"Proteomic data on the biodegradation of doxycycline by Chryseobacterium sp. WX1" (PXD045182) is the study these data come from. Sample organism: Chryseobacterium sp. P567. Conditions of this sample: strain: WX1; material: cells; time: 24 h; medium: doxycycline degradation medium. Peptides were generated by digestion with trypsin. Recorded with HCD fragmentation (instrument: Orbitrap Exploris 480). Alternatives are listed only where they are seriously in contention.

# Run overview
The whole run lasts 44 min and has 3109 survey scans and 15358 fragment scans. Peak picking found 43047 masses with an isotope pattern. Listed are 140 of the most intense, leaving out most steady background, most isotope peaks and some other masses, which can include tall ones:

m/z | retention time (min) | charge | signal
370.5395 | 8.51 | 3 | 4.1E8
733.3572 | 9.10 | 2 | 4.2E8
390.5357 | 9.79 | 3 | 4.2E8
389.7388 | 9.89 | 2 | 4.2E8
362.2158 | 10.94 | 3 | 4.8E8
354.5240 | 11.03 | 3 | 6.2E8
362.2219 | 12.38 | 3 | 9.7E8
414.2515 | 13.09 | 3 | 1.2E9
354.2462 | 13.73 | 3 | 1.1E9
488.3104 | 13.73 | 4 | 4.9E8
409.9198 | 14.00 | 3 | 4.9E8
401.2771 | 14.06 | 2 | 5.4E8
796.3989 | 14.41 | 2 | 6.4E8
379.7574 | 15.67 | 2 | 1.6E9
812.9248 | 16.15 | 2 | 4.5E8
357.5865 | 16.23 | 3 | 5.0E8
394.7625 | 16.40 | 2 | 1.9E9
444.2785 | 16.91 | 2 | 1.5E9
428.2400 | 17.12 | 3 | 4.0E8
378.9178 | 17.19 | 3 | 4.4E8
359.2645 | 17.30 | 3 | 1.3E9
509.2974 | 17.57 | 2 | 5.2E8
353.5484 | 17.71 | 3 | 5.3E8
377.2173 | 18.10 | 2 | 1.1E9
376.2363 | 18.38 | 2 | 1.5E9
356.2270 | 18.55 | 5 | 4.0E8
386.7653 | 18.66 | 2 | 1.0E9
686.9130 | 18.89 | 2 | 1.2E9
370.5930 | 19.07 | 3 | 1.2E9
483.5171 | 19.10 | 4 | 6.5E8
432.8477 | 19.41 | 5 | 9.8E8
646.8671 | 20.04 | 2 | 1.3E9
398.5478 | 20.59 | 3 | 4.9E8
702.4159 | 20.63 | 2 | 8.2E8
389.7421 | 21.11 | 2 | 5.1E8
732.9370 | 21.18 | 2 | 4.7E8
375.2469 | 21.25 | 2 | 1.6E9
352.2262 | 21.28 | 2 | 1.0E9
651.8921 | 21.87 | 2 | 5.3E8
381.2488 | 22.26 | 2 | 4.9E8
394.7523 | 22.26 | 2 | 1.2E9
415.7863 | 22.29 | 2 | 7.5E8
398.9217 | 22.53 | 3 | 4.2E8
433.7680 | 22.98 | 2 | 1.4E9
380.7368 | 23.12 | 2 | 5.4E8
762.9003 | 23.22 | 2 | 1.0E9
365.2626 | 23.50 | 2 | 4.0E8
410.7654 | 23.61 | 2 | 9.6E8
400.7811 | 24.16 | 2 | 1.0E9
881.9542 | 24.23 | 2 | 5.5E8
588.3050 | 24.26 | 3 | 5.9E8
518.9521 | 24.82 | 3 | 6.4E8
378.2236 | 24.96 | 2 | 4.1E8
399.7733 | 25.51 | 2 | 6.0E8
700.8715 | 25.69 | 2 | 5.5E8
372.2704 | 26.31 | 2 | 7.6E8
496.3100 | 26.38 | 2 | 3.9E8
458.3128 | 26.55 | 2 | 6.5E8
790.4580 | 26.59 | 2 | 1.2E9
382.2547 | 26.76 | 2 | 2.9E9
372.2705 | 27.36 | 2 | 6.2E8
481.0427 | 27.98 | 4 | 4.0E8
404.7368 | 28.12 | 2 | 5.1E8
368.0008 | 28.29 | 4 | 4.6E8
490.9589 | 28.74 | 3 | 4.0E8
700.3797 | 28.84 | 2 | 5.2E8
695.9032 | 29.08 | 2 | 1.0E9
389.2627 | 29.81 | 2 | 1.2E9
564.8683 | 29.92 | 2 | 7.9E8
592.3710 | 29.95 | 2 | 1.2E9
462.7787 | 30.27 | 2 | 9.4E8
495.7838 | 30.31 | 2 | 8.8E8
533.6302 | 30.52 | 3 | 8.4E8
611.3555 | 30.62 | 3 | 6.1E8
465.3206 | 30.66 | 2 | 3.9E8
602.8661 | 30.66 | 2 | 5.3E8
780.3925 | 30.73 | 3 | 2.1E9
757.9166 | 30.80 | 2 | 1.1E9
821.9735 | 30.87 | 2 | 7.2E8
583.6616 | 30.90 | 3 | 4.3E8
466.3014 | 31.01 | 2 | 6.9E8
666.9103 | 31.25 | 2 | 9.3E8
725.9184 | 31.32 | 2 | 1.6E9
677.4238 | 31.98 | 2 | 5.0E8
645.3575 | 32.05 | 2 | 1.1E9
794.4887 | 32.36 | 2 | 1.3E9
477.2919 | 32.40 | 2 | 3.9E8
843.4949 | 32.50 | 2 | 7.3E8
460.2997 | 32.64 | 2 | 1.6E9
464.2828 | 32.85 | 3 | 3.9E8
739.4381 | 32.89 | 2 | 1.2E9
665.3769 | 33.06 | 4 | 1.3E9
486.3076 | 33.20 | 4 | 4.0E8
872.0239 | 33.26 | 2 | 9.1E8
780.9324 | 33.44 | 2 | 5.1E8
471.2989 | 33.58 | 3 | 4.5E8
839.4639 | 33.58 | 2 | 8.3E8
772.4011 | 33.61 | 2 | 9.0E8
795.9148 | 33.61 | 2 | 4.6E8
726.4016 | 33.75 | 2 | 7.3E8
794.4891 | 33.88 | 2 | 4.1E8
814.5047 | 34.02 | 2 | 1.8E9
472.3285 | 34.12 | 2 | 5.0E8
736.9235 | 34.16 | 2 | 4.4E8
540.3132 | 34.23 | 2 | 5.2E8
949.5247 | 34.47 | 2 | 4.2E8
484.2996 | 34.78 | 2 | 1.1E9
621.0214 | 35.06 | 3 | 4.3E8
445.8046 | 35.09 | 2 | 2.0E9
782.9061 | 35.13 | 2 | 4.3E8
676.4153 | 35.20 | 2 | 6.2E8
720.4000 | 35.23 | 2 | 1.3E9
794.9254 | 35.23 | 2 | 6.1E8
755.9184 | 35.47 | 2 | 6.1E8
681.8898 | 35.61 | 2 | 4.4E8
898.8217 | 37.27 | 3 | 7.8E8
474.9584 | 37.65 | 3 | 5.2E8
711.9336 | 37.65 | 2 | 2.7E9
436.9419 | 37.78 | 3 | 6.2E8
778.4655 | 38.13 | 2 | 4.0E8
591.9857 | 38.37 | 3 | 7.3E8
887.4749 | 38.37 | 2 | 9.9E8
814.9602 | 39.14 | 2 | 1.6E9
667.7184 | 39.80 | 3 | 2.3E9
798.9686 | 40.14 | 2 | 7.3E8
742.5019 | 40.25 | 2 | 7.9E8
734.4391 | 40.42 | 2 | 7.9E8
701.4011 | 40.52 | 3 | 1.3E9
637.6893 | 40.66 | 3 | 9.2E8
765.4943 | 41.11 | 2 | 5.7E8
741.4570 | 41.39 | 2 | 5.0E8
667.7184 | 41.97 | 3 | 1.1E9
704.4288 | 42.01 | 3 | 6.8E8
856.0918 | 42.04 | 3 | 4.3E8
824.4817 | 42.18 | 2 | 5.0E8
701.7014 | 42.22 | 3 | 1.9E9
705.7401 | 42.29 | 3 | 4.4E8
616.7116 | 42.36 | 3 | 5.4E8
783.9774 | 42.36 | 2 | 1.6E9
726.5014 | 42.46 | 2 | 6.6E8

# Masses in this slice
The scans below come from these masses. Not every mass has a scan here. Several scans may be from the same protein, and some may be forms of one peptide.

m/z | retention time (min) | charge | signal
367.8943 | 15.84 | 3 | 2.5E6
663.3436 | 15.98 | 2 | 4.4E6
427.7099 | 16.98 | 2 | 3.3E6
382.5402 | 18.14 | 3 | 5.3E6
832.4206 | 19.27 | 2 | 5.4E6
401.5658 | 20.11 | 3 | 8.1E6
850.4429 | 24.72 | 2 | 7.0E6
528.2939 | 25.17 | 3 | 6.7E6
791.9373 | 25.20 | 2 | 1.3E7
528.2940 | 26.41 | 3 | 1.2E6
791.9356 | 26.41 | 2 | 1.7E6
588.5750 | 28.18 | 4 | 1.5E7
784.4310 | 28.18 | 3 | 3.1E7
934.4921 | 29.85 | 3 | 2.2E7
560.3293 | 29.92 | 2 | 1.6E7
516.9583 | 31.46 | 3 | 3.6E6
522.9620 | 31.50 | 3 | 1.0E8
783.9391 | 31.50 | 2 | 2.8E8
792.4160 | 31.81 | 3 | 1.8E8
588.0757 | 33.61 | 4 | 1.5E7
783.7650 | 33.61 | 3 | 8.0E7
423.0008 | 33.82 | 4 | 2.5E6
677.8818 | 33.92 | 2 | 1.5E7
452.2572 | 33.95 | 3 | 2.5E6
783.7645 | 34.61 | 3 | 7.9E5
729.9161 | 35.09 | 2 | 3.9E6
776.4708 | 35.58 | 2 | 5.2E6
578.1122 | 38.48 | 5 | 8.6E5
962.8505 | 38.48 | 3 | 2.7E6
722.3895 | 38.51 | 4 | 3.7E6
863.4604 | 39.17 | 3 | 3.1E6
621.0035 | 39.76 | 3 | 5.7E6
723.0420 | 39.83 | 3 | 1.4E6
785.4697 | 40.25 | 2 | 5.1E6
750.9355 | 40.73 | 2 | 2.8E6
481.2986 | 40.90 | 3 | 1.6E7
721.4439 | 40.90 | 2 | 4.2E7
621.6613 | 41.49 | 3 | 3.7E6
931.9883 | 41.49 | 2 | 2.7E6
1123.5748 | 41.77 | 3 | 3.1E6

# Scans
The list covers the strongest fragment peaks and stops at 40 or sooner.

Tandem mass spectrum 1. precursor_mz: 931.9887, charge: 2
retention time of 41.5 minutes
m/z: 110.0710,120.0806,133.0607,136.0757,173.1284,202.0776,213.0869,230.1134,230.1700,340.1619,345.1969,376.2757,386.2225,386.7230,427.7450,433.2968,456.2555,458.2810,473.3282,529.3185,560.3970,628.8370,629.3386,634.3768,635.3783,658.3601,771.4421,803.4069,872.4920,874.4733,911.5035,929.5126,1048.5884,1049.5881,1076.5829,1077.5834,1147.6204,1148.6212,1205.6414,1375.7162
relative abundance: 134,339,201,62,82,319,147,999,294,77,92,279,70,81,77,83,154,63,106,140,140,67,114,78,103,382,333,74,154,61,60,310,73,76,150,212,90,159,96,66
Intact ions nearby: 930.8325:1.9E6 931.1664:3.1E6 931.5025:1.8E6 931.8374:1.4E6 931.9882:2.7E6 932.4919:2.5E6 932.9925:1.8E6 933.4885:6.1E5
Peak labels: y1 +N (133.06), y2 +P (230.11), b1 +(tmt)-D (345.20), b2 +L (458.28), b3 +A (529.32), b4 +E (658.36), b5 +I (771.44), b6 +T (872.49), b7 +G (929.51), b8 +F (1076.58), b9 +A (1147.62), y2-NH3 (213.09), y3-H2O (340.16), b7-H2O (911.50), a8 (1048.59), immonium F (120.08), whole tag (230.17), a8 13C (1049.59)
Sequence: (tmt)-DLAEITGFAGTSLQPN
ID confidence: 99%
From: glycine dehydrogenase (aminomethyl-transferring) (gcvP, A0A411DL98, Chryseobacterium indologenes)

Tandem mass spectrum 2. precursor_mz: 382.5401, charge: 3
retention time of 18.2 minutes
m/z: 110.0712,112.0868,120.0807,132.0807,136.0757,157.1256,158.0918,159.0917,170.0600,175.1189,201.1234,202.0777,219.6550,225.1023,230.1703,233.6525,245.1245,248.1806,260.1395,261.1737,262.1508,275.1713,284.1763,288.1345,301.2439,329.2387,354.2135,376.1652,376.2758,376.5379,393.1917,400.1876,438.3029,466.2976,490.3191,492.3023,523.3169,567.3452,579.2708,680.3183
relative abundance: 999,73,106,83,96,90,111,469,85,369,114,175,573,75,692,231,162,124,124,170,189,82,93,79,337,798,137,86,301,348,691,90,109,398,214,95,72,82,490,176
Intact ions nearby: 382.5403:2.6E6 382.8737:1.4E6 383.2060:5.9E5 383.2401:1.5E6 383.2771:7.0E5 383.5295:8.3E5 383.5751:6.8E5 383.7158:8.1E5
Peak labels: y1 +R (175.12), y2 +S (262.15), y3 +M (393.19), y4 +W (579.27), y5 +T (680.32), b1 +(tmt)-V (329.24), b2 +H (466.30), b2 2+ (233.65), b3 +T (567.35), b3 2+ (284.18), y1-NH3 (158.09), y2-NH3 (245.12), y3-NH3 (376.17), y6-H2O 2+ (400.19), b3-H2O 2+ (275.17), a1 (301.24), a2 (438.30), parent-H2O 3+ (376.54), int TW-CO (260.14), int TW (288.13), immonium H (110.07), immonium R-NH3 (112.09), immonium W (159.09), whole tag (230.17)
Sequence: (tmt)-VHTWMSR
ID confidence: 90%
From: Probable peptidoglycan glycosyltransferase FtsW (AOB46_13785, A0A0N0ZVW6, Chryseobacterium indologenes)

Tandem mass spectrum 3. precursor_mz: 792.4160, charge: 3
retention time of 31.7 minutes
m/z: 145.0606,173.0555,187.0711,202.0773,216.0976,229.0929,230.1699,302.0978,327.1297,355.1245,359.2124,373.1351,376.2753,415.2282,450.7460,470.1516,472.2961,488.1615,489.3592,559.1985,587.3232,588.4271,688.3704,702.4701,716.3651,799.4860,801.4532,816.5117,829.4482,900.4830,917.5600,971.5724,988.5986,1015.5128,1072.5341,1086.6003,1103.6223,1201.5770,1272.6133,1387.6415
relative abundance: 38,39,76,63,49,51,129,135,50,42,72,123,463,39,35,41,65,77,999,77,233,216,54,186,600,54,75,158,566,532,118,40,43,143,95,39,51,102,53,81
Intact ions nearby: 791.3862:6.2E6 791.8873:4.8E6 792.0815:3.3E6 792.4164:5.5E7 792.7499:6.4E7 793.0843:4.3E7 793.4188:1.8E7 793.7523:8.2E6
Peak labels: y1 +K(tmt) (376.28), y2 +L (489.36), y3 +V (588.43), y4 +N (702.47), y5 +N (816.51), y6 +T (917.56), y7 +A (988.60), y8 +D (1103.62), b1 +(tmt)-E (359.21), b2 +I (472.30), b3 +D (587.32), b4 +E (716.37), b5 +I (829.45), b6 +A (900.48), b7 +N(deam) (1015.51), b8 +G (1072.53), b9 +E (1201.58), b10 +A (1272.61), b11 +D (1387.64), y5-NH3 (799.49), y7-NH3 (971.57), y8-NH3 (1086.60), a4 (688.37), a5 (801.45), int N(deam)G-CO (145.06), int N(deam)G (173.06), int AN(deam) (187.07), int TN (216.10), int NN (229.09), int N(deam)GE (302.10), int AN(deam)GE (373.14), whole tag (230.17)
Sequence: (tmt)-EIDEIAN(deam)GEADATNNVLK(tmt)
ID confidence: 99%
From: glycine dehydrogenase (aminomethyl-transferring) (gcvP, A0A411DL98, Chryseobacterium indologenes)

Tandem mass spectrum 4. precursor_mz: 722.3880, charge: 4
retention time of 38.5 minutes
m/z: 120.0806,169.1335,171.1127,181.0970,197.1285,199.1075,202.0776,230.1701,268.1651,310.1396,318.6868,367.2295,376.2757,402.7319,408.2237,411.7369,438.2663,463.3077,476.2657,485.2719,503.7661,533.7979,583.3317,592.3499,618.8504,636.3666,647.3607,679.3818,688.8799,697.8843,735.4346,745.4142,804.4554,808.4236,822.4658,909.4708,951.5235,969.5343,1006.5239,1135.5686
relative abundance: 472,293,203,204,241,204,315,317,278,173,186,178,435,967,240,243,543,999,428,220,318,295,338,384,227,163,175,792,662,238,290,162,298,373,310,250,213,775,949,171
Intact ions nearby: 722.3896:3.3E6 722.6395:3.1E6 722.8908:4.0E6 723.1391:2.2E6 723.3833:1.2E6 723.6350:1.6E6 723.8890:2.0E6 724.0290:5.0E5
Peak labels: y1 +K(tmt) (376.28), y2 +S (463.31), y3 +E (592.35), y4 +S (679.38), y5 +E (808.42), y6 +T (909.47), y7 +P (1006.52), y7 2+ (503.77), y8 +E (1135.57), b1 +(tmt)-H (367.23), b2 +A (438.27), b3 2+ +P (268.17), b4 +T (636.37), b4 2+ (318.69), b5 +V (735.43), b6 +S (822.47), b6 2+ (411.74), b7 +F (969.53), b7 2+ (485.27), b8 2+ +P (533.80), b9 2+ +V (583.33), b10 2+ +A (618.85), b11 2+ +G (647.36), b12 2+ +T (697.88), b6-H2O (804.46), b6-H2O 2+ (402.73), b7-H2O (951.52), b7-H2O 2+ (476.27), b12-H2O 2+ (688.88), b13-H2O 2+ (745.41), int PV-CO (169.13), int VA (171.11), int PT-H2O (181.10), int PV (197.13), int PT (199.11), immonium F (120.08), whole tag (230.17)
Sequence: (tmt)-HAPTVSFPVAGTLMIEPTESESK(tmt)
ID confidence: 99%
From: glycine dehydrogenase (aminomethyl-transferring) (gcvP, A0A411DL98, Chryseobacterium indologenes)

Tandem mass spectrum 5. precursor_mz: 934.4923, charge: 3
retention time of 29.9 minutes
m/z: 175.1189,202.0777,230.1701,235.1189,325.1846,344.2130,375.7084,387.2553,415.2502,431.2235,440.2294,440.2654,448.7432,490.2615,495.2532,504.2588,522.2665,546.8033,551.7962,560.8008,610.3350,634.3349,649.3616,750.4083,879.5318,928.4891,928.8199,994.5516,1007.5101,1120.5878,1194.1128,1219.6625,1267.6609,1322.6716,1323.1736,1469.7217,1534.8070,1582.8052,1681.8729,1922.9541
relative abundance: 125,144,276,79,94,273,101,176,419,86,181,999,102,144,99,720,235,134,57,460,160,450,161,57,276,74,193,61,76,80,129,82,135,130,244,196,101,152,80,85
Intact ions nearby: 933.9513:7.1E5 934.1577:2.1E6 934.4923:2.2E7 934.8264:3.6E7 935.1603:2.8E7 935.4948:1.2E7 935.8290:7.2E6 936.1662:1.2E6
Peak labels: y1 +R (175.12), y4 +PYS (522.27), y5 +K(tmt) (879.53), y5 2+ (440.27), y6 +D (994.55), y8 +SW (1267.66), y8 2+ (634.33), y10 +SD (1469.72), y11 +I (1582.81), y12 +V (1681.87), y18 2+ (1194.11), b1 +(tmt)-N (344.21), b2 +A (415.25), b4 +PH (649.36), b4 2+ (325.18), b5 +T (750.41), b5 2+ (375.71), b6 2+ +E (440.23), b7 +Q (1007.51), b7 2+ (504.26), b8 +L (1120.59), b8 2+ (560.80), b9 +V (1219.66), b9 2+ (610.34), b12 +ISD (1534.81), b15 +SWD (1922.95), b6-H2O 2+ (431.22), b7-H2O 2+ (495.25), b8-H2O 2+ (551.80), a2 (387.26), parent-H2O 3+ (928.49), parent-NH3 3+ (928.82), int PH (235.12), whole tag (230.17)
Sequence: (tmt)-NAPHTEQLVISDSWDK(tmt)PYSR
ID confidence: 99%
From: glycine dehydrogenase (aminomethyl-transferring) (gcvP, A0A411DL98, Chryseobacterium indologenes)

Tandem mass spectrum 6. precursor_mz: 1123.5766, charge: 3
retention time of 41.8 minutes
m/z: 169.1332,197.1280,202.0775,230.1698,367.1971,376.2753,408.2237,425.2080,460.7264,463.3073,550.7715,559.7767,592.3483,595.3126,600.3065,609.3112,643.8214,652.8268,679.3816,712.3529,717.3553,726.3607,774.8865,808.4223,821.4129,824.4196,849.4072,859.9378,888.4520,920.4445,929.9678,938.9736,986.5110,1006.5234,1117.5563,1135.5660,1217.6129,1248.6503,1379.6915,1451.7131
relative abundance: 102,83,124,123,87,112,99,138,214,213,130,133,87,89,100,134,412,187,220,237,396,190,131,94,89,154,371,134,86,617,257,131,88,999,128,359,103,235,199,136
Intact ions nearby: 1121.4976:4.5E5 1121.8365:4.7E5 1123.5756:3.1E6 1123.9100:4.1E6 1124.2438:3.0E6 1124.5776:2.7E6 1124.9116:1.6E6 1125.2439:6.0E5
Relative to scan 4, this peptide measures about 482.19 Da heavier. Shared peaks include that scan's y1, y2, y3, y4, y5, y7 and y8. Moved by the same mass, divided by the ion's charge: scan 4's b1 to 849.41 (b5 here), b2 to 920.44 (b6 here), b4 2+ to 559.78 (b8 2+ here), b5 to 1217.61 (b9 here), b6 2+ to 652.83 (b10 2+ here).
Peak labels: y1 +K(tmt) (376.28), y2 +S (463.31), y3 +E (592.35), y4 +S (679.38), y5 +E (808.42), y7 +PT (1006.52), y8 +E (1135.57), y9 +I (1248.65), y10 +M (1379.69), b4 (712.35), b5 +H (849.41), b5 2+ (425.21), b6 +A (920.44), b6 2+ (460.73), b8 2+ +PT (559.78), b9 +V (1217.61), b9 2+ (609.31), b10 2+ +S (652.83), b11 +F (1451.71), b11 2+ (726.36), b12 2+ +P (774.89), b13 2+ +V (824.42), b14 2+ +A (859.94), b15 2+ +G (888.45), b16 2+ +T (938.97), b8-H2O 2+ (550.77), b9-H2O 2+ (600.31), b10-H2O 2+ (643.82), b11-H2O 2+ (717.36), b16-H2O 2+ (929.97), b17-H2O 2+ (986.51), a5 (821.41), int PV-CO (169.13), int PV (197.13), whole tag (230.17)
Sequence: (tmt)-DYGFHAPTVSFPVAGTLMIEPTESESK(tmt)
ID confidence: 99%
From: glycine dehydrogenase (aminomethyl-transferring) (gcvP, A0A411DL98, Chryseobacterium indologenes)

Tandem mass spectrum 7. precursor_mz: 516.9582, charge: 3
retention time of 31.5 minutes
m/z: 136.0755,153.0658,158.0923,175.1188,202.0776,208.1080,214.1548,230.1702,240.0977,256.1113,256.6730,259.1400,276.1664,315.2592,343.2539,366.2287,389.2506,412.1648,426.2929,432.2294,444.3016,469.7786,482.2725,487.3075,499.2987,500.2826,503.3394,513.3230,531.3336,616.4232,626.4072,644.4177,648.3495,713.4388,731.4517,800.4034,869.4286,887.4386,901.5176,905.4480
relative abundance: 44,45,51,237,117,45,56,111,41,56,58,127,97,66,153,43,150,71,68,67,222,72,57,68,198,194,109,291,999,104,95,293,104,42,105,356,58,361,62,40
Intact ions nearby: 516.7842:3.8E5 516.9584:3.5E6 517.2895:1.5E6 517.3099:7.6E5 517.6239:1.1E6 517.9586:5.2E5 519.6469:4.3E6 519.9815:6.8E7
Peak labels: no assignments
Sequence: no confident match

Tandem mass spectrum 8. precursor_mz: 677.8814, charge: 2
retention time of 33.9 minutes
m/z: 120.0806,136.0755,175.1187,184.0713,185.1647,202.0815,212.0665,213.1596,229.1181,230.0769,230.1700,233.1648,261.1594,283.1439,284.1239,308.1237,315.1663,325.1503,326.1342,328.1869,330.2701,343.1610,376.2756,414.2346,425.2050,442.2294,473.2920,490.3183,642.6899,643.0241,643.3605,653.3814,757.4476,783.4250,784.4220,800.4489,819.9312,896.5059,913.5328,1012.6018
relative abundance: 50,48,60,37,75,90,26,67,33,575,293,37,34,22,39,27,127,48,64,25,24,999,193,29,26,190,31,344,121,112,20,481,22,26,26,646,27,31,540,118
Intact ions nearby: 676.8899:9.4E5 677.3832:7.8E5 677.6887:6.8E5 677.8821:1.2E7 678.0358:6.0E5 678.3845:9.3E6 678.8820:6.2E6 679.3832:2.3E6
Peak labels: y1 +K(tmt) (376.28), y2 +N (490.32), y3 +Y (653.38), y4 +F (800.45), y5 +I (913.53), y6 +V (1012.60), b2 +ND (230.08), b3 +L (343.16), b4 +V (442.23), y2-NH3 (473.29), y4-NH3 (783.43), y5-NH3 (896.51), b2-H2O (212.07), b3-H2O (325.15), b3-NH3 (326.13), b4-NH3 (425.21), a2 (202.08), a3 (315.17), a4 (414.23), int LV-CO (185.16), int LV (213.16), int DL (229.12), int IF-CO (233.16), int IF (261.16), int DLV (328.19), immonium F (120.08), immonium Y (136.08), whole tag (230.17), y4-NH3 13C (784.42)
Sequence: NDLVIFYNK(tmt)
ID confidence: 99%
From: ATP synthase gamma chain (atpG, A0A411DIA2, Chryseobacterium indologenes)

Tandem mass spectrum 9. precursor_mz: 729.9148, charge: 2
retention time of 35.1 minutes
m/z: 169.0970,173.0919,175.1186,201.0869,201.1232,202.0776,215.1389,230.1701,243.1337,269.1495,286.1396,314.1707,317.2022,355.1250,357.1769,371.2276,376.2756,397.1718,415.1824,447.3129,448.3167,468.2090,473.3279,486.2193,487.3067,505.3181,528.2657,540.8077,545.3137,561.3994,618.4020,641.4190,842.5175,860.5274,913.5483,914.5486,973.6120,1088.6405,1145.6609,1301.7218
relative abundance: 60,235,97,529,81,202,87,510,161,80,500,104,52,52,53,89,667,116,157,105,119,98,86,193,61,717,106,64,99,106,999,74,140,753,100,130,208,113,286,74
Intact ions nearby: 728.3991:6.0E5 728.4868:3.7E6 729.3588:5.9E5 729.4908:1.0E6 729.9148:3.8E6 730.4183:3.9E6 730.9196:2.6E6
Peak labels: y1 +K(tmt) (376.28), y2 +E (505.32), y3 +L (618.40), y5 +EI (860.53), y6 +I (973.61), y6 2+ (487.31), y7 +D (1088.64), y8 +G (1145.66), b2 +AE (201.09), b3 +I (314.17), b5 +GD (486.22), y5-H2O (842.52), b5-H2O (468.21), a2 (173.09), int EI-CO (215.14), int EI (243.13), int IGD (286.14), int EIGD (415.18), whole tag (230.17)
Sequence: AEIGDIEILEK(tmt)
ID confidence: 99%
From: DEAD/DEAH box helicase (EU348_16960, A0A411DR08, Chryseobacterium indologenes)

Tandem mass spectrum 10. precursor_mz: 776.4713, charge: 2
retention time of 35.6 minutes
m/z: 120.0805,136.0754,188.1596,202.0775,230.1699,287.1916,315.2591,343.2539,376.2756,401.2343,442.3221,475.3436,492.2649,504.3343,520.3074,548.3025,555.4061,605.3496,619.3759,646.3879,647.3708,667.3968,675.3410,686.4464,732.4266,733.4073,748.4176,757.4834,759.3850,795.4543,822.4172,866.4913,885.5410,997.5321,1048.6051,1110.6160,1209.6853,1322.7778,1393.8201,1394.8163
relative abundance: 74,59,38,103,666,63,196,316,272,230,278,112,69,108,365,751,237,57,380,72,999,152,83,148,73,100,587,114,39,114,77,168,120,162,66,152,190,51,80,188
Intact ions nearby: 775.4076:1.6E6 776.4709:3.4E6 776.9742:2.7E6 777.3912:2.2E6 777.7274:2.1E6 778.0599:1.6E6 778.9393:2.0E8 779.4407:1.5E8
Peak labels: y1 +K(tmt) (376.28), y2 +Q (504.33), y3 +Y (667.40), y4 +Q (795.45), y5 +A (866.49), y6 +M (997.53), y7 +L (1110.62), y8 +V (1209.69), y8 2+ (605.35), b1 +(tmt)-I (343.25), b2 +V (442.32), b3 +L (555.41), b4 +M (686.45), b5 +A (757.48), b6 +Q (885.54), b7 +Y (1048.61), a1 (315.26), immonium Y (136.08), whole tag (230.17)
Sequence: (tmt)-IVLMAQYQK(tmt)
ID confidence: 99%
From: Carboxypeptidase Q (EU348_01100, A0A411DHJ9, Chryseobacterium indologenes)

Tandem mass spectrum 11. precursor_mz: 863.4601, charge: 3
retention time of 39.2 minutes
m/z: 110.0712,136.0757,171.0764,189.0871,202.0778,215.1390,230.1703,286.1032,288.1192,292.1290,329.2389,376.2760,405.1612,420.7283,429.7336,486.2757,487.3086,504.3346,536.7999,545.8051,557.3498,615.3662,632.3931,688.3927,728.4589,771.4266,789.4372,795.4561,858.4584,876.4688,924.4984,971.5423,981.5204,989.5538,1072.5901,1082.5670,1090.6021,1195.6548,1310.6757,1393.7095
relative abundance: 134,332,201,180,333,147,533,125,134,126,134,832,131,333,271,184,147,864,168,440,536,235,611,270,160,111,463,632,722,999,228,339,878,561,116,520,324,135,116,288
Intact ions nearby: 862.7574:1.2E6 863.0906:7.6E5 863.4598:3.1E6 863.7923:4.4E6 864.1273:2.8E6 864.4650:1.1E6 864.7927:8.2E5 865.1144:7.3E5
Peak labels: y1 +K(tmt) (376.28), y2 +Q (504.33), y3 +Q (632.39), y4 +Y (795.46), y5 +E (924.50), y6 +G (981.52), y7 +T (1082.57), y8 +L (1195.65), y9 +D (1310.68), b1 +(tmt)-V (329.24), b3 +LD (557.35), b4 +M (688.39), b5 +T (789.44), b8 +TIS (1090.60), b11 +STD (1393.71), y2-NH3 (487.31), y3-NH3 (615.37), b5-H2O (771.43), b8-H2O (1072.59), int ST-H2O (171.08), int ST (189.09), int TI (215.14), int TGE (288.12), int YQ (292.13), immonium Y (136.08), whole tag (230.17)
Sequence: (tmt)-VLDMTTISSTDLTGEYQQK(tmt)
ID confidence: 90%
From: YceI family protein (EU348_16200, A0A411DQK2, Chryseobacterium indologenes)

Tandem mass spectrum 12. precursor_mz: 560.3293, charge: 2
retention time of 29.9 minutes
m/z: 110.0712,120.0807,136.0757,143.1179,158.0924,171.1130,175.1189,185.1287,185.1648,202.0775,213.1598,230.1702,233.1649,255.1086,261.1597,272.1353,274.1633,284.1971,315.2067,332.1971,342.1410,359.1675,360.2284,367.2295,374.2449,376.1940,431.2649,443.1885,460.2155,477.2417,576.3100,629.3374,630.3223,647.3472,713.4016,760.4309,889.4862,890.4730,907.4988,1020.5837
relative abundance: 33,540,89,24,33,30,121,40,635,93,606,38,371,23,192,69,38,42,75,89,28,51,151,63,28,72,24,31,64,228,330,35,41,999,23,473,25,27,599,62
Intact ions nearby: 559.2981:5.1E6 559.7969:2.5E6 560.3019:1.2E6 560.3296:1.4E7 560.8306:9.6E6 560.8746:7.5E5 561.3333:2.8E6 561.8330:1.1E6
Peak labels: y1 +R (175.12), y3 +SN (376.19), y4 +T (477.24), y5 +V (576.31), y6 +A (647.35), y7 +I (760.43), y8 +F (907.50), y9 +L (1020.58), b2 +VL (213.16), b3 +F (360.23), y1-NH3 (158.09), y2-NH3 (272.14), y3-NH3 (359.17), y4-NH3 (460.22), y6-H2O (629.34), y6-NH3 (630.32), y8-H2O (889.49), y8-NH3 (890.47), a2 (185.16), int AV-CO (143.12), int AV (171.11), int IA (185.13), int LF-CO (233.16), int LF (261.16), int IAV (284.20), int FIA (332.20), int LFI (374.24), int FIAV (431.26), immonium F (120.08)
Sequence: VLFIAVTSNR
ID confidence: 99%
From: ATP synthase gamma chain (atpG, A0A411DIA2, Chryseobacterium indologenes)

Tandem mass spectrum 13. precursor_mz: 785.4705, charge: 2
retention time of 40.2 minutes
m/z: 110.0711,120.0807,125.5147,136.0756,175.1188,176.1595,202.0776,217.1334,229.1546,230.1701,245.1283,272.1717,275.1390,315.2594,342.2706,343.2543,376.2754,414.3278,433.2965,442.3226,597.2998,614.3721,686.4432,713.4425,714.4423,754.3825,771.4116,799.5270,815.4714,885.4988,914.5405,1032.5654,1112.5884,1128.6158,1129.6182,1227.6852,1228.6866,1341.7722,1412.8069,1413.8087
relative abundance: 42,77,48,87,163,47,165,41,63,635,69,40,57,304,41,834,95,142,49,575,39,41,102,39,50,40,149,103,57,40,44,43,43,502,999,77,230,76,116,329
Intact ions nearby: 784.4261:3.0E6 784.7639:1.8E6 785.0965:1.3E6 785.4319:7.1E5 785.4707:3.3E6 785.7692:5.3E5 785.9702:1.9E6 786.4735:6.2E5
Peak labels: y1 +R (175.12), y7 (771.41), y10 +PFL (1128.62), y11 +V (1227.69), b1 +(tmt)-L (343.25), b2 +V (442.32), b4 +PF (686.44), b5 +L (799.53), y7-NH3 (754.38), a1 (315.26), a2 (414.33), int PF-CO (217.13), int PF (245.13), int PSNANI (597.30), immonium F (120.08), whole tag (230.17)
Sequence: (tmt)-LVPFLPSNANIR
ID confidence: 75%
Also possible: something else, 25%
From: glycine dehydrogenase (aminomethyl-transferring) (gcvP, A0A411DL98, Chryseobacterium indologenes), if the peptide is right

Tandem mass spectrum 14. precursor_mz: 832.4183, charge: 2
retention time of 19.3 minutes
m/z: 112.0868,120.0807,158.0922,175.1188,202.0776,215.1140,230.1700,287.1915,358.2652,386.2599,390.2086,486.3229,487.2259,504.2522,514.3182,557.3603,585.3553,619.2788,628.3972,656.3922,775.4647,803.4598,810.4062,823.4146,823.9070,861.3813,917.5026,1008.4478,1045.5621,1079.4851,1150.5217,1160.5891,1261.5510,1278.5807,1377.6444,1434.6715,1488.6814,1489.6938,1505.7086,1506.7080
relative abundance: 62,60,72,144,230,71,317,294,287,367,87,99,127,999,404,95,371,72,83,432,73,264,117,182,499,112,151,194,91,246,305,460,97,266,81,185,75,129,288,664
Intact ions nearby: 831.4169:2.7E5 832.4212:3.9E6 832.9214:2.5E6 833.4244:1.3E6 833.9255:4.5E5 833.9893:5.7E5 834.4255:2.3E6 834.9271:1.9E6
Peak labels: y1 +R (175.12), y4 +GTG (390.21), y5 +N (504.25), y6 +D (619.28), y8 +NQ (861.38), y9 +F (1008.45), y10 +A (1079.49), y11 +A (1150.52), y12 +Q (1278.58), y13 +V (1377.64), b1 +(tmt)-G (287.19), b2 +V (386.26), b3 +Q (514.32), b4 +A (585.36), b5 +A (656.39), b6 +F (803.46), b7 +N (917.50), b8 +Q (1045.56), b9 +D (1160.59), y1-NH3 (158.09), y2-NH3 (215.11), y5-NH3 (487.23), y12-NH3 (1261.55), a2 (358.27), a3 (486.32), a4 (557.36), a5 (628.40), a6 (775.46), parent-H2O 2+ (823.41), parent-NH3 2+ (823.91), immonium R-NH3 (112.09), immonium F (120.08), whole tag (230.17)
Sequence: (tmt)-GVQAAFNQDNGTGR
ID confidence: 99%
From: Carboxypeptidase Q (EU348_01100, A0A411DHJ9, Chryseobacterium indologenes)

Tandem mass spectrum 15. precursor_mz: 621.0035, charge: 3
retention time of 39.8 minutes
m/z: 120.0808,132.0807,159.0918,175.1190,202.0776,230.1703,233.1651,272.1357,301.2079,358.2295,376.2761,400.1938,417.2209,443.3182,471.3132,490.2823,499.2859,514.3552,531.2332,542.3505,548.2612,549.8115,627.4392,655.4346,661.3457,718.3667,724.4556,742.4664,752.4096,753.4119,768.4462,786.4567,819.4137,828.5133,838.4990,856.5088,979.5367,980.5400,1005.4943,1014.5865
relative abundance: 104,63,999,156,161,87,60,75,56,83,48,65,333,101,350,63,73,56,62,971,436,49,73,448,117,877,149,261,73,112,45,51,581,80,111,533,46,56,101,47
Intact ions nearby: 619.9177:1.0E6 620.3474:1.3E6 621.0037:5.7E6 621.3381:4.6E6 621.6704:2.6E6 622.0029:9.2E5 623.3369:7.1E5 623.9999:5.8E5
Peak labels: y1 +R (175.12), y4 +GAN (417.22), y5 +M (548.26), y6 +I (661.35), y7 +G (718.37), y8 +T (819.41), y9 +W (1005.49), b1 +(tmt)-A (301.21), b2 +G (358.23), b3 +I (471.31), b4 +A (542.35), b5 +I (655.43), b6 +S (742.47), b7 +N (856.51), y2-NH3 (272.14), y4-NH3 (400.19), y5-NH3 (531.23), b6-H2O (724.46), b7-H2O (838.50), a3 (443.32), a4 (514.36), a5 (627.44), a7 (828.51), immonium W (159.09), whole tag (230.17)
Sequence: (tmt)-AGIAISNWTGIMGANR
ID confidence: 99%
From: Carboxypeptidase Q (EU348_01100, A0A411DHJ9, Chryseobacterium indologenes)

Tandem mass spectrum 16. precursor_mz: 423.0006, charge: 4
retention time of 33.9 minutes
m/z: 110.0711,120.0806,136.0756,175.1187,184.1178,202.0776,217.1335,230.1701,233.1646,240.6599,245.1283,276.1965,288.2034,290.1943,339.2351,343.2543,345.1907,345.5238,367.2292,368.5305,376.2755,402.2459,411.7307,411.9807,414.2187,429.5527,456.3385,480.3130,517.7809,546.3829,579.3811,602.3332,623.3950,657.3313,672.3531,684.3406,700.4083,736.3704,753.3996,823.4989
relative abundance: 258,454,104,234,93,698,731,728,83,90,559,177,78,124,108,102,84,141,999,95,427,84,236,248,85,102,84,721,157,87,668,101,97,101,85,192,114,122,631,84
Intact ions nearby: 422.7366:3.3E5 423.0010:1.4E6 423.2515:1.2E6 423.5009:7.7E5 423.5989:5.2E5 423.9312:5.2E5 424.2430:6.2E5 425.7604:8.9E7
Peak labels: y1 +R (175.12), y2 +I (288.20), y3 +N (402.25), y7 (753.40), b1 +(tmt)-H (367.23), b1 2+ (184.12), b2 +L (480.31), b2 2+ (240.66), b3 +V (579.38), b3 2+ (290.19), b5 +PF (823.50), y7-NH3 (736.37), a1 (339.24), int PF-CO (217.13), int PF (245.13), immonium H (110.07), immonium F (120.08), whole tag (230.17)
Sequence: (tmt)-HLVPFLPS(-h2o)NANIR
ID confidence: 75%
Also possible: something else, 25%
From: glycine dehydrogenase (aminomethyl-transferring) (gcvP, A0A411DL98, Chryseobacterium indologenes), if the peptide is right

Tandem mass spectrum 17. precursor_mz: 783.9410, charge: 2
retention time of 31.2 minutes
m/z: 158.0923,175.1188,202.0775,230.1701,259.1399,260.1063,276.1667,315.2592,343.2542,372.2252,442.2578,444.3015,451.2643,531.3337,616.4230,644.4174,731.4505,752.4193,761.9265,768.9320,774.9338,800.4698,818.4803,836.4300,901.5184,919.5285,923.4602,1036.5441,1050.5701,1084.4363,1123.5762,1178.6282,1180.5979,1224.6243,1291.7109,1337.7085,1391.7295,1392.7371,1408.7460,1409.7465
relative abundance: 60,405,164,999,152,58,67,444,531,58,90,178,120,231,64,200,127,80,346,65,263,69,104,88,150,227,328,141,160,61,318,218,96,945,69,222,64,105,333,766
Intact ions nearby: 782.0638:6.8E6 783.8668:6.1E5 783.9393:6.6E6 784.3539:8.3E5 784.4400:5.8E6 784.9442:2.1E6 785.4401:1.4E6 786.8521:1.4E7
Peak labels: y1 +R (175.12), y2 +T (276.17), y7 (836.43), y8 +S (923.46), y9 +I (1036.54), y10 +S (1123.58), y11 +T (1224.62), b1 +(tmt)-I (343.25), b2 +T (444.30), b3 +S (531.33), b4 +I (644.42), b5 +S (731.45), b6 +S (818.48), b7 +T (919.53), b8 +M (1050.57), b9 +Q (1178.63), b10 +I (1291.71), y1-NH3 (158.09), y2-NH3 (259.14), y3-NH3 (372.23), b6-H2O (800.47), b7-H2O (901.52), a1 (315.26), a4 (616.42), parent-H2O 2+ (774.93), int MQ (260.11), whole tag (230.17)
Sequence: (tmt)-ITSISSTMQITR
ID confidence: 99%
From: ATP synthase gamma chain (atpG, A0A411DIA2, Chryseobacterium indologenes)

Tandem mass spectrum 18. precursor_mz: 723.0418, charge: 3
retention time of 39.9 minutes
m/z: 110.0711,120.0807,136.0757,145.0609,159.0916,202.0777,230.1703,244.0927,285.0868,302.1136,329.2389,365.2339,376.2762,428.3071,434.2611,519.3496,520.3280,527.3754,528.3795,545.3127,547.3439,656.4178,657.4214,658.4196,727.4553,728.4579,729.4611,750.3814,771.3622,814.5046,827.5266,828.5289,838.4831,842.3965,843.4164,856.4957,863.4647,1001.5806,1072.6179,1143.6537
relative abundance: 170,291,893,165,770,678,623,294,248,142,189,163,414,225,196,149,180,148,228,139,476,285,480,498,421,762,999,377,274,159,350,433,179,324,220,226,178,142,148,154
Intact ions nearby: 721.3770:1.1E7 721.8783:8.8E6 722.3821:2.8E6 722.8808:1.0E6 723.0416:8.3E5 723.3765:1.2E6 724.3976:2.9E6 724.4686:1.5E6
Peak labels: y6 (771.36), y7 +A (842.40), b2 +(tmt)-FG (434.26), b3 +I (547.34), b6 +PLG (814.50), a3 (519.35), immonium H (110.07), immonium F (120.08), immonium Y (136.08), whole tag (230.17)
Sequence: (tmt)-FGIPLGYGGPHAAFFAC(cam)R
ID confidence: 90%
From: glycine dehydrogenase (aminomethyl-transferring) (gcvP, A0A411DL98, Chryseobacterium indologenes)

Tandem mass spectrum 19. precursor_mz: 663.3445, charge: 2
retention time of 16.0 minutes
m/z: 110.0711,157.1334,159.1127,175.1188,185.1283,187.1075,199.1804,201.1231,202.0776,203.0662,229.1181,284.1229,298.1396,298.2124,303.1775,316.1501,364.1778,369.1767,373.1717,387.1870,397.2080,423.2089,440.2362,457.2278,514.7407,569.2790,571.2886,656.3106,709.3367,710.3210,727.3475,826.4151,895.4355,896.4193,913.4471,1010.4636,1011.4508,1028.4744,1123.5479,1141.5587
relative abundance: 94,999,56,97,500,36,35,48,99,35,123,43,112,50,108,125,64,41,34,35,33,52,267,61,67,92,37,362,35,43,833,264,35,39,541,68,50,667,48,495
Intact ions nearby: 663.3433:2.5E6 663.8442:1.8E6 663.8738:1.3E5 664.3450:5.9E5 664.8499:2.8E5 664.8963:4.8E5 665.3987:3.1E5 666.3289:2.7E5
Peak labels: y1 +R (175.12), y3 +GA (303.18), y4 +H (440.24), y5 +E (569.28), y6 +S (656.31), y7 +A (727.35), y7 2+ (364.18), y8 +V (826.42), y9 +S (913.45), y9 2+ (457.23), y10 +D (1028.47), y10 2+ (514.74), y11 +L (1141.56), y11 2+ (571.29), b2 +AI (185.13), b3 +L (298.21), y4-NH3 (423.21), y7-H2O (709.34), y7-NH3 (710.32), y9-H2O (895.44), y9-NH3 (896.42), y10-H2O (1010.46), y10-NH3 (1011.45), y11-H2O (1123.55), a2 (157.13), int SV-CO (159.11), int SV (187.11), int LD-CO (201.12), int DS (203.07), int LD (229.12), int LDS-H2O (298.14), int LDS (316.15), int DSVA (373.17), int VASE (387.19), immonium H (110.07)
Sequence: AILDSVASEHGAR
ID confidence: 99%
From: ATP synthase gamma chain (atpG, A0A411DIA2, Chryseobacterium indologenes)

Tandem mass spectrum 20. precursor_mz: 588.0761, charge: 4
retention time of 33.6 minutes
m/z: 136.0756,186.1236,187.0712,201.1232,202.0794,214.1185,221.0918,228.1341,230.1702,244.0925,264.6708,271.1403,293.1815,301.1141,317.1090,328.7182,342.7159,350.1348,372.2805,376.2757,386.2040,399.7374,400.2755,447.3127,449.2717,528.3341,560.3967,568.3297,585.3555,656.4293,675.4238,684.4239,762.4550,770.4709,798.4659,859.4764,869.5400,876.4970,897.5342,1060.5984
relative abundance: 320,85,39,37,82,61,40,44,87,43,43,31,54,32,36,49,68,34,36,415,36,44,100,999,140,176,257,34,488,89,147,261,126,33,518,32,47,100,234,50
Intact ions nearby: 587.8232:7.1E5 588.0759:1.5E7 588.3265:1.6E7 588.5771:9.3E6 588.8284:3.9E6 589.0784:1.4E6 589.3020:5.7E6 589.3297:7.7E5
Peak labels: y1 +K(tmt) (376.28), y2 +A (447.31), y3 +I (560.40), y4 +D (675.42), y5 +S (762.46), y6 +N (876.50), b2 +(tmt)-GI (400.28), b3 +Q (528.33), b4 +G (585.36), b5 +V (684.42), b6 +N (798.47), b7 +V (897.53), b8 +Y (1060.60), y6-NH3 (859.48), b4-NH3 (568.33), a2 (372.28), a5 (656.43), a6 (770.47), a7 (869.54), int VN-CO (186.12), int GE (187.07), int VN (214.12), int YG (221.09), int LN (228.13), int GEG (244.09), int GVN (271.14), int GEGG (301.11), int NSD (317.11), int YGE (350.13), immonium Y (136.08), whole tag (230.17)
Sequence: (tmt)-GIQGVNVYGEGGLNSDIAK(tmt)
ID confidence: 99%
From: TlpA family protein disulfide reductase (EU348_02095, A0A411DI17, Chryseobacterium indologenes)

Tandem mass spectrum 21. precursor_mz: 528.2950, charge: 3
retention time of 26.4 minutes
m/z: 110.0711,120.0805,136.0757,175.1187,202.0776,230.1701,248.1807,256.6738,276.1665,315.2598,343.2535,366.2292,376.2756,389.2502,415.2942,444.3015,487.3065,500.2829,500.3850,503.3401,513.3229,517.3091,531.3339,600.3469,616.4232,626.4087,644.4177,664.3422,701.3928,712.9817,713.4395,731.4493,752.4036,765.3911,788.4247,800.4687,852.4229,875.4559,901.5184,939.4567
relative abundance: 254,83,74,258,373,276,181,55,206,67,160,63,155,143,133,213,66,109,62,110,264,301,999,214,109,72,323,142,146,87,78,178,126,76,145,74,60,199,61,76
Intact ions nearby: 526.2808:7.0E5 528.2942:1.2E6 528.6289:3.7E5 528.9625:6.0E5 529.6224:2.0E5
Against scan 17, this peptide measures about 16.00 Da heavier. Shared peaks include that scan's b1, b2, b3, b4, b5, y1 and y2. Shifted by that mass: scan 17's y7 to 852.42, y8 to 939.46.
Peak labels: y1 +R (175.12), y2 +T (276.17), y3 +I (389.25), y4 +Q (517.31), y5 +M(ox) (664.34), y6 +T (765.39), y7 +S (852.42), y8 +S (939.46), b1 +(tmt)-I (343.25), b2 +T (444.30), b3 +S (531.33), b4 +I (644.42), b5 +S (731.45), y4-NH3 (500.28), y5-CH4SO (600.35), y6-CH4SO (701.39), y7-CH4SO (788.42), y8-CH4SO (875.46), b3-H2O (513.32), b4-H2O (626.41), b5-H2O (713.44), b6-H2O (800.47), b7-H2O (901.52), a1 (315.26), a3 (503.34), a4 (616.42), whole tag (230.17)
Sequence: (tmt)-ITSISSTM(ox)QITR
ID confidence: 99%
From: ATP synthase gamma chain (atpG, A0A411DIA2, Chryseobacterium indologenes)

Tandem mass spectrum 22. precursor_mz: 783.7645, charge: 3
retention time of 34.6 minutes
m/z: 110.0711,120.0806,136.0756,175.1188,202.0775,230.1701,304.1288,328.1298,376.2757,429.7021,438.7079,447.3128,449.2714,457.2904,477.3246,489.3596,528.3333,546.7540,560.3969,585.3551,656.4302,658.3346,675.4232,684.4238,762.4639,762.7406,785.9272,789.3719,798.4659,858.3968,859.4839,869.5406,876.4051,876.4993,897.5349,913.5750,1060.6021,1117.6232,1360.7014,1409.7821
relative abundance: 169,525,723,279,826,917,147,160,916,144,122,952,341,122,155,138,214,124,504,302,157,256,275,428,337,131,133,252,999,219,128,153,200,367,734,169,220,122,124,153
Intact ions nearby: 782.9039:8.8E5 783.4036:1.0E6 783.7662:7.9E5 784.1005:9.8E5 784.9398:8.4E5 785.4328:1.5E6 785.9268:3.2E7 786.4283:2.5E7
The same neutral mass as scan 20, at another charge. Shared peaks include scan 20's b6, b7, b8, y1, y2, y3, y4 and y6.
Peak labels: y1 +K(tmt) (376.28), y2 +A (447.31), y3 +I (560.40), y4 +D (675.42), y6 +NS (876.50), b3 +(tmt)-GIQ (528.33), b4 +G (585.36), b5 +V (684.42), b6 +N (798.47), b7 +V (897.53), b8 +Y (1060.60), b9 +G (1117.62), b12 +EGG (1360.70), a5 (656.43), a7 (869.54), immonium Y (136.08), whole tag (230.17)
Sequence: (tmt)-GIQGVNVYGEGGLNSDIAK(tmt)
ID confidence: 99%
From: TlpA family protein disulfide reductase (EU348_02095, A0A411DI17, Chryseobacterium indologenes)

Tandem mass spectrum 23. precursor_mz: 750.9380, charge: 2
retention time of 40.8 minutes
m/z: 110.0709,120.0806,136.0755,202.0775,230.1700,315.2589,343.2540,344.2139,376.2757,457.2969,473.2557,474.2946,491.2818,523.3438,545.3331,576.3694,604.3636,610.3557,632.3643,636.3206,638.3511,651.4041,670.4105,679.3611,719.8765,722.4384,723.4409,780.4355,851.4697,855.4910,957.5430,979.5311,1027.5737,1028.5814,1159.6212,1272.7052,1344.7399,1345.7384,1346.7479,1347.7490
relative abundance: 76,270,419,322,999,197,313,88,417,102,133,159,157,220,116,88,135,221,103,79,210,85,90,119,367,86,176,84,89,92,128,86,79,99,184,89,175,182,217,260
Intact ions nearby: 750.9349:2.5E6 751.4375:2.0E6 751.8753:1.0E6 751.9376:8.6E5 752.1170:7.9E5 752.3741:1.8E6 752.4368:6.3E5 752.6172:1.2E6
Peak labels: y1 +K(tmt) (376.28), y2 +F (523.34), y3 +Q (651.40), y4 +A (722.44), y7 +ASF (1027.57), b1 +(tmt)-L (343.25), b2 +M (474.29), b3 +A (545.33), b4 +S (632.36), a1 (315.26), immonium F (120.08), whole tag (230.17), y7 13C (1028.58)
Sequence: (tmt)-LMASFAQFK(tmt)
ID confidence: 99%
From: glycine dehydrogenase (aminomethyl-transferring) (gcvP, A0A411DL98, Chryseobacterium indologenes)

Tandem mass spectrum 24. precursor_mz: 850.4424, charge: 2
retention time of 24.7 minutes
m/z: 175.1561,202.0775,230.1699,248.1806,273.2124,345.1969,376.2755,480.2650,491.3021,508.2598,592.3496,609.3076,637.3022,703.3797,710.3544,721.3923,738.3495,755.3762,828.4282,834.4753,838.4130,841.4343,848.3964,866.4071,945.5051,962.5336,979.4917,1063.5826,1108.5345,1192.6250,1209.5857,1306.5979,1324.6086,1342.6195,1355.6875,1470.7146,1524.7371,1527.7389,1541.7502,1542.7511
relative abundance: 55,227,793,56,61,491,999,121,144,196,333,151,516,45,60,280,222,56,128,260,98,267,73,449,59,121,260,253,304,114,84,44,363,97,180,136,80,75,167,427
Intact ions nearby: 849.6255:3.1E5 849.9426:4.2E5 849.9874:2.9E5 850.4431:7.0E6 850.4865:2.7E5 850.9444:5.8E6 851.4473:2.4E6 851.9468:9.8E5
Peak labels: y1 +K(tmt) (376.28), y2 +D (491.30), y3 +T (592.35), y4 +E (721.39), y5 +L (834.48), y6 +Q (962.53), y7 +T (1063.58), y8 +E (1192.63), y9 +Y (1355.69), b1 +(tmt)-D (345.20), b2 +Y (508.26), b3 +E (637.30), b4 +T (738.35), b5 +Q (866.41), b6 +L (979.49), b7 +E (1108.53), b8 +T (1209.59), b9 +D (1324.61), y4-H2O (703.38), y6-NH3 (945.51), b5-H2O (848.40), b9-H2O (1306.60), a2 (480.27), a3 (609.31), a4 (710.35), a5 (838.41), parent-H2O 2+ (841.43), whole tag (230.17)
Sequence: (tmt)-DYETQLETDK(tmt)
ID confidence: 99%
From: TlpA family protein disulfide reductase (EU348_02095, A0A411DI17, Chryseobacterium indologenes)

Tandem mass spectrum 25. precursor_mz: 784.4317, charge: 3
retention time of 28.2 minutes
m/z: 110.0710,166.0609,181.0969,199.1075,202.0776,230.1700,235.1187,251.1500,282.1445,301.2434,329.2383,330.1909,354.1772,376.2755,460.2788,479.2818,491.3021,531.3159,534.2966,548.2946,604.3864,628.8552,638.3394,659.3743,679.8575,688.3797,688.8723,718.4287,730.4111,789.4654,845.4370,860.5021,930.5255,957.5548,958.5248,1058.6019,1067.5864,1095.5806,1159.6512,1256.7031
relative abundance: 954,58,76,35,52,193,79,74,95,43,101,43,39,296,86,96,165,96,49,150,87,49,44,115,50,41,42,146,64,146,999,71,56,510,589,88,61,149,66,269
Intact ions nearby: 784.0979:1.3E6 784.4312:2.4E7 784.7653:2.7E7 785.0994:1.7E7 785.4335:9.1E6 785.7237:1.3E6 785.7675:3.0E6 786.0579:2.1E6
Peak labels: y1 +K(tmt) (376.28), y2 +D (491.30), y3 +I (604.39), y4 +N (718.43), y5 +A (789.47), y6 +A (860.50), y7 +P (957.55), y7 2+ (479.28), y8 +T (1058.60), y9 +T (1159.65), y10 +P (1256.70), y10 2+ (628.86), b1 +(tmt)-V (329.24), b2 +M (460.28), b3 +A (531.32), b4 +Q (659.37), b5 +A (730.41), b6 +D (845.44), b7 +I (958.52), b8 +H (1095.58), b8 2+ (548.29), y11-H2O 2+ (688.38), b10-H2O 2+ (638.34), a1 (301.24), a7 (930.53), a8 (1067.59), int PT-H2O (181.10), int PT (199.11), int HP (235.12), int IH (251.15), int PAAN (354.18), immonium H (110.07), whole tag (230.17)
Sequence: (tmt)-VMAQADIHPTTPAANIDK(tmt)
ID confidence: 99%
From: TlpA family protein disulfide reductase (EU348_02095, A0A411DI17, Chryseobacterium indologenes)

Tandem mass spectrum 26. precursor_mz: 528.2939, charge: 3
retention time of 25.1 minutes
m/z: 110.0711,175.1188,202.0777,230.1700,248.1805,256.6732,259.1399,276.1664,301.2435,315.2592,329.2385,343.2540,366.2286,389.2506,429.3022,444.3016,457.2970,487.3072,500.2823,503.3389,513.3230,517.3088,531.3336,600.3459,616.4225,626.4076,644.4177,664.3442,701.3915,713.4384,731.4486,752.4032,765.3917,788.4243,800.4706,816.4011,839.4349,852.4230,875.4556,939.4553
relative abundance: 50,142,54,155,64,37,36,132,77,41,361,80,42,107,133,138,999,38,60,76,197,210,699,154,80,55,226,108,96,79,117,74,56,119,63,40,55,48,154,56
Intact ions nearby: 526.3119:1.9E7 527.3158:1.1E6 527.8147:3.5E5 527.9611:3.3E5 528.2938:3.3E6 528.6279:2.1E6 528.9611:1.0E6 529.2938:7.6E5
The same precursor as scan 21. Shared peaks include scan 21's y1, y2, y3, y4, y5, y6, y7 and y8.
Peak labels: y1 +R (175.12), y2 +T (276.17), y3 +I (389.25), y4 +Q (517.31), y5 +M(ox) (664.34), y6 +T (765.39), y7 +S (852.42), y8 +S (939.46), b1 +(tmt)-I (343.25), b2 +T (444.30), b3 +S (531.33), b4 +I (644.42), b5 +S (731.45), y2-NH3 (259.14), y4-NH3 (500.28), y5-CH4SO (600.35), y6-CH4SO (701.39), y7-CH4SO (788.42), y8-CH4SO (875.46), b3-H2O (513.32), b4-H2O (626.41), b5-H2O (713.44), b6-H2O (800.47), a1 (315.26), a3 (503.34), a4 (616.42), whole tag (230.17)
Sequence: (tmt)-ITSISSTM(ox)QITR
ID confidence: 99%
From: ATP synthase gamma chain (atpG, A0A411DIA2, Chryseobacterium indologenes)

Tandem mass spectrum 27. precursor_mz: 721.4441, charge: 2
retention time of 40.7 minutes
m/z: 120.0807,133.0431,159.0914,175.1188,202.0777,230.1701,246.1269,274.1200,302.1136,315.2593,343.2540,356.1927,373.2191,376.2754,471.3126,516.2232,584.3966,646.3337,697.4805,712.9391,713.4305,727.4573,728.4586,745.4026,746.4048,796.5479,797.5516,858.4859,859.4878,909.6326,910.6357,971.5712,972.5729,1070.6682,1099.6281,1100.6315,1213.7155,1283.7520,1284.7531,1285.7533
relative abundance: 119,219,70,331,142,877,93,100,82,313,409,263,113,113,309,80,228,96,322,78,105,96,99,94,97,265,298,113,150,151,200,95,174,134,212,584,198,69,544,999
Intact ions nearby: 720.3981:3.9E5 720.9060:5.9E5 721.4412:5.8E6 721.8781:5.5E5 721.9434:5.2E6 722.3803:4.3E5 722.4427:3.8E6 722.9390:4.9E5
Peak labels: y1 +R (175.12), y3 +PT (373.22), y5 +LC(cam) (646.33), y6 +V (745.40), y7 +L (858.49), y8 +L (971.57), y9 +Q (1099.63), b1 +(tmt)-I (343.25), b2 +Q (471.31), b3 +L (584.40), b4 +L (697.48), b5 +V (796.55), b6 +L (909.63), y3-NH3 (356.19), y4-NH3 (516.22), a1 (315.26), immonium C(cam) (133.04), whole tag (230.17)
Sequence: (tmt)-IQLLVLC(cam)PTR
ID confidence: 98%
From: DEAD/DEAH box helicase (EU348_16960, A0A411DR08, Chryseobacterium indologenes)

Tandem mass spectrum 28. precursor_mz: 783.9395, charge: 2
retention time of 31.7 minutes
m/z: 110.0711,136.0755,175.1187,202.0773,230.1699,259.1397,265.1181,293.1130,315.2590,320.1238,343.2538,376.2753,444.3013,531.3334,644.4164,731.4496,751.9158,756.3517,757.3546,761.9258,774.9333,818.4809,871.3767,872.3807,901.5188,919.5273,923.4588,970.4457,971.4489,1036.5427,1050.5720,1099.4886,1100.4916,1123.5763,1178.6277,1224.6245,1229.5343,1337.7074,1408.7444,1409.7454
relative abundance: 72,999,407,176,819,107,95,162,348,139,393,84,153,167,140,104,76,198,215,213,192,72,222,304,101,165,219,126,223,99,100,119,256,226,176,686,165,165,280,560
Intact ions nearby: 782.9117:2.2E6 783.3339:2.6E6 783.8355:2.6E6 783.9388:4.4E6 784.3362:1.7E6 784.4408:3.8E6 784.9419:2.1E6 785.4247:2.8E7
Same precursor as scan 17. Recurring here: that scan's b7, b8, b9, y1, y8, y9, y10 and y11.
Peak labels: y1 +R (175.12), y8 (923.46), y9 +I (1036.54), y10 +S (1123.58), y11 +T (1224.62), b1 +(tmt)-I (343.25), b2 +T (444.30), b3 +S (531.33), b4 +I (644.42), b5 +S (731.45), b6 +S (818.48), b7 +T (919.53), b8 +M (1050.57), b9 +Q (1178.63), y2-NH3 (259.14), b7-H2O (901.52), a1 (315.26), parent-H2O 2+ (774.93), whole tag (230.17)
Sequence: (tmt)-ITSISSTMQITR
ID confidence: 99%
From: ATP synthase gamma chain (atpG, A0A411DIA2, Chryseobacterium indologenes)

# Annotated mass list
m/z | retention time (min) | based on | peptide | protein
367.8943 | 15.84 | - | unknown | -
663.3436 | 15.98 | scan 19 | AILDSVASEHGAR | atpG
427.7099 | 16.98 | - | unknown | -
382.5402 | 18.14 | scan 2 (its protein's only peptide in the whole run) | (tmt)-VHTWMSR | Probable peptidoglycan glycosyltransferase FtsW (A0A0N0ZVW6) (rests on one peptide)
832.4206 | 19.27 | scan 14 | (tmt)-GVQAAFNQDNGTGR | Carboxypeptidase Q (A0A411DHJ9)
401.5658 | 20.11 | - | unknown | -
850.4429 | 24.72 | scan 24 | (tmt)-DYETQLETDK(tmt) | TlpA family protein disulfide reductase (A0A411DI17)
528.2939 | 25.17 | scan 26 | (tmt)-ITSISSTM(ox)QITR | atpG
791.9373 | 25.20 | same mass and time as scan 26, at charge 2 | (tmt)-ITSISSTM(ox)QITR | atpG
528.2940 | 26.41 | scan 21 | (tmt)-ITSISSTM(ox)QITR | atpG
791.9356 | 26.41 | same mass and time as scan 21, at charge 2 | (tmt)-ITSISSTM(ox)QITR | atpG
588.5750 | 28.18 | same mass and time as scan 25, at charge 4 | (tmt)-VMAQADIHPTTPAANIDK(tmt) | TlpA family protein disulfide reductase (A0A411DI17)
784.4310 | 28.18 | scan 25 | (tmt)-VMAQADIHPTTPAANIDK(tmt) | TlpA family protein disulfide reductase (A0A411DI17)
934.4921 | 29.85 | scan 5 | (tmt)-NAPHTEQLVISDSWDK(tmt)PYSR | gcvP
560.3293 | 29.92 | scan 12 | VLFIAVTSNR | atpG
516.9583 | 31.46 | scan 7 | unknown | -
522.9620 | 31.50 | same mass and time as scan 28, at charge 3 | (tmt)-ITSISSTMQITR | atpG
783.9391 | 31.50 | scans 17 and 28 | (tmt)-ITSISSTMQITR | atpG
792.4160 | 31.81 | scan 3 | (tmt)-EIDEIAN(deam)GEADATNNVLK(tmt) | gcvP
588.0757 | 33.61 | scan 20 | (tmt)-GIQGVNVYGEGGLNSDIAK(tmt) | TlpA family protein disulfide reductase (A0A411DI17)
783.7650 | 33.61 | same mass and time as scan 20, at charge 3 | (tmt)-GIQGVNVYGEGGLNSDIAK(tmt) | TlpA family protein disulfide reductase (A0A411DI17)
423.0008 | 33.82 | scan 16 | (tmt)-HLVPFLPS(-h2o)NANIR (uncertain) | gcvP, if the peptide is right
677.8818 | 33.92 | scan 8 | NDLVIFYNK(tmt) | atpG
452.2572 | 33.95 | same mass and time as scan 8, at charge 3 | NDLVIFYNK(tmt) | atpG
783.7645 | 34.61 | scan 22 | (tmt)-GIQGVNVYGEGGLNSDIAK(tmt) | TlpA family protein disulfide reductase (A0A411DI17)
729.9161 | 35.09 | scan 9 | AEIGDIEILEK(tmt) | DEAD/DEAH box helicase (A0A411DR08)
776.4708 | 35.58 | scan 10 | (tmt)-IVLMAQYQK(tmt) | Carboxypeptidase Q (A0A411DHJ9)
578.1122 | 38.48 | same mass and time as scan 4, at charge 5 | (tmt)-HAPTVSFPVAGTLMIEPTESESK(tmt) | gcvP
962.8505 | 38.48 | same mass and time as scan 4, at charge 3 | (tmt)-HAPTVSFPVAGTLMIEPTESESK(tmt) | gcvP
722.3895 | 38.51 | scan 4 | (tmt)-HAPTVSFPVAGTLMIEPTESESK(tmt) | gcvP
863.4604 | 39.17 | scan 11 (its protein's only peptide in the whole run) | (tmt)-VLDMTTISSTDLTGEYQQK(tmt) | YceI family protein (A0A411DQK2) (rests on one peptide)
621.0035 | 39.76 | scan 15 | (tmt)-AGIAISNWTGIMGANR | Carboxypeptidase Q (A0A411DHJ9)
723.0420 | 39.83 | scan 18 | (tmt)-FGIPLGYGGPHAAFFAC(cam)R | gcvP
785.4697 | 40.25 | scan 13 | (tmt)-LVPFLPSNANIR (uncertain) | gcvP, if the peptide is right
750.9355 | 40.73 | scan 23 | (tmt)-LMASFAQFK(tmt) | gcvP
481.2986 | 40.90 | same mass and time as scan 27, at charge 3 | (tmt)-IQLLVLC(cam)PTR | DEAD/DEAH box helicase (A0A411DR08)
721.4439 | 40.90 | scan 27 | (tmt)-IQLLVLC(cam)PTR | DEAD/DEAH box helicase (A0A411DR08)
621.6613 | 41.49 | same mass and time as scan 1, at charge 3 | (tmt)-DLAEITGFAGTSLQPN | gcvP
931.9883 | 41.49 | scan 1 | (tmt)-DLAEITGFAGTSLQPN | gcvP
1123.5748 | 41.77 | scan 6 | (tmt)-DYGFHAPTVSFPVAGTLMIEPTESESK(tmt) | gcvP

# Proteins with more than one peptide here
- Scans 1, 3, 4, 5, 6, 18 and 23: 7 peptides of glycine dehydrogenase (aminomethyl-transferring) (gcvP, A0A411DL98, Chryseobacterium indologenes). These scans cover residues 269-286, 434-442, 549-564, 831-857 and 873-910 of its 952 residues. Scans 13 and 16 may belong here too.
- Scans 8, 12, 17, 19, 21, 26 and 28: 4 peptides of ATP synthase gamma chain (atpG, A0A411DIA2, Chryseobacterium indologenes). These scans cover residues 11-22, 77-86, 228-240 and 256-264 of its 287 residues.
- Scans 9 and 27: 2 peptides of DEAD/DEAH box helicase (EU348_16960, A0A411DR08, Chryseobacterium indologenes). These scans cover residues 72-81 and 521-531 of its 565 residues.
- Scans 10, 14 and 15: 3 peptides of Carboxypeptidase Q (EU348_01100, A0A411DHJ9, Chryseobacterium indologenes). These scans cover residues 157-165, 220-235 and 371-384 of its 523 residues.
- Scans 20, 22, 24 and 25: 3 peptides of TlpA family protein disulfide reductase (EU348_02095, A0A411DI17, Chryseobacterium indologenes). These scans cover residues 212-221, 285-302 and 414-432 of its 513 residues.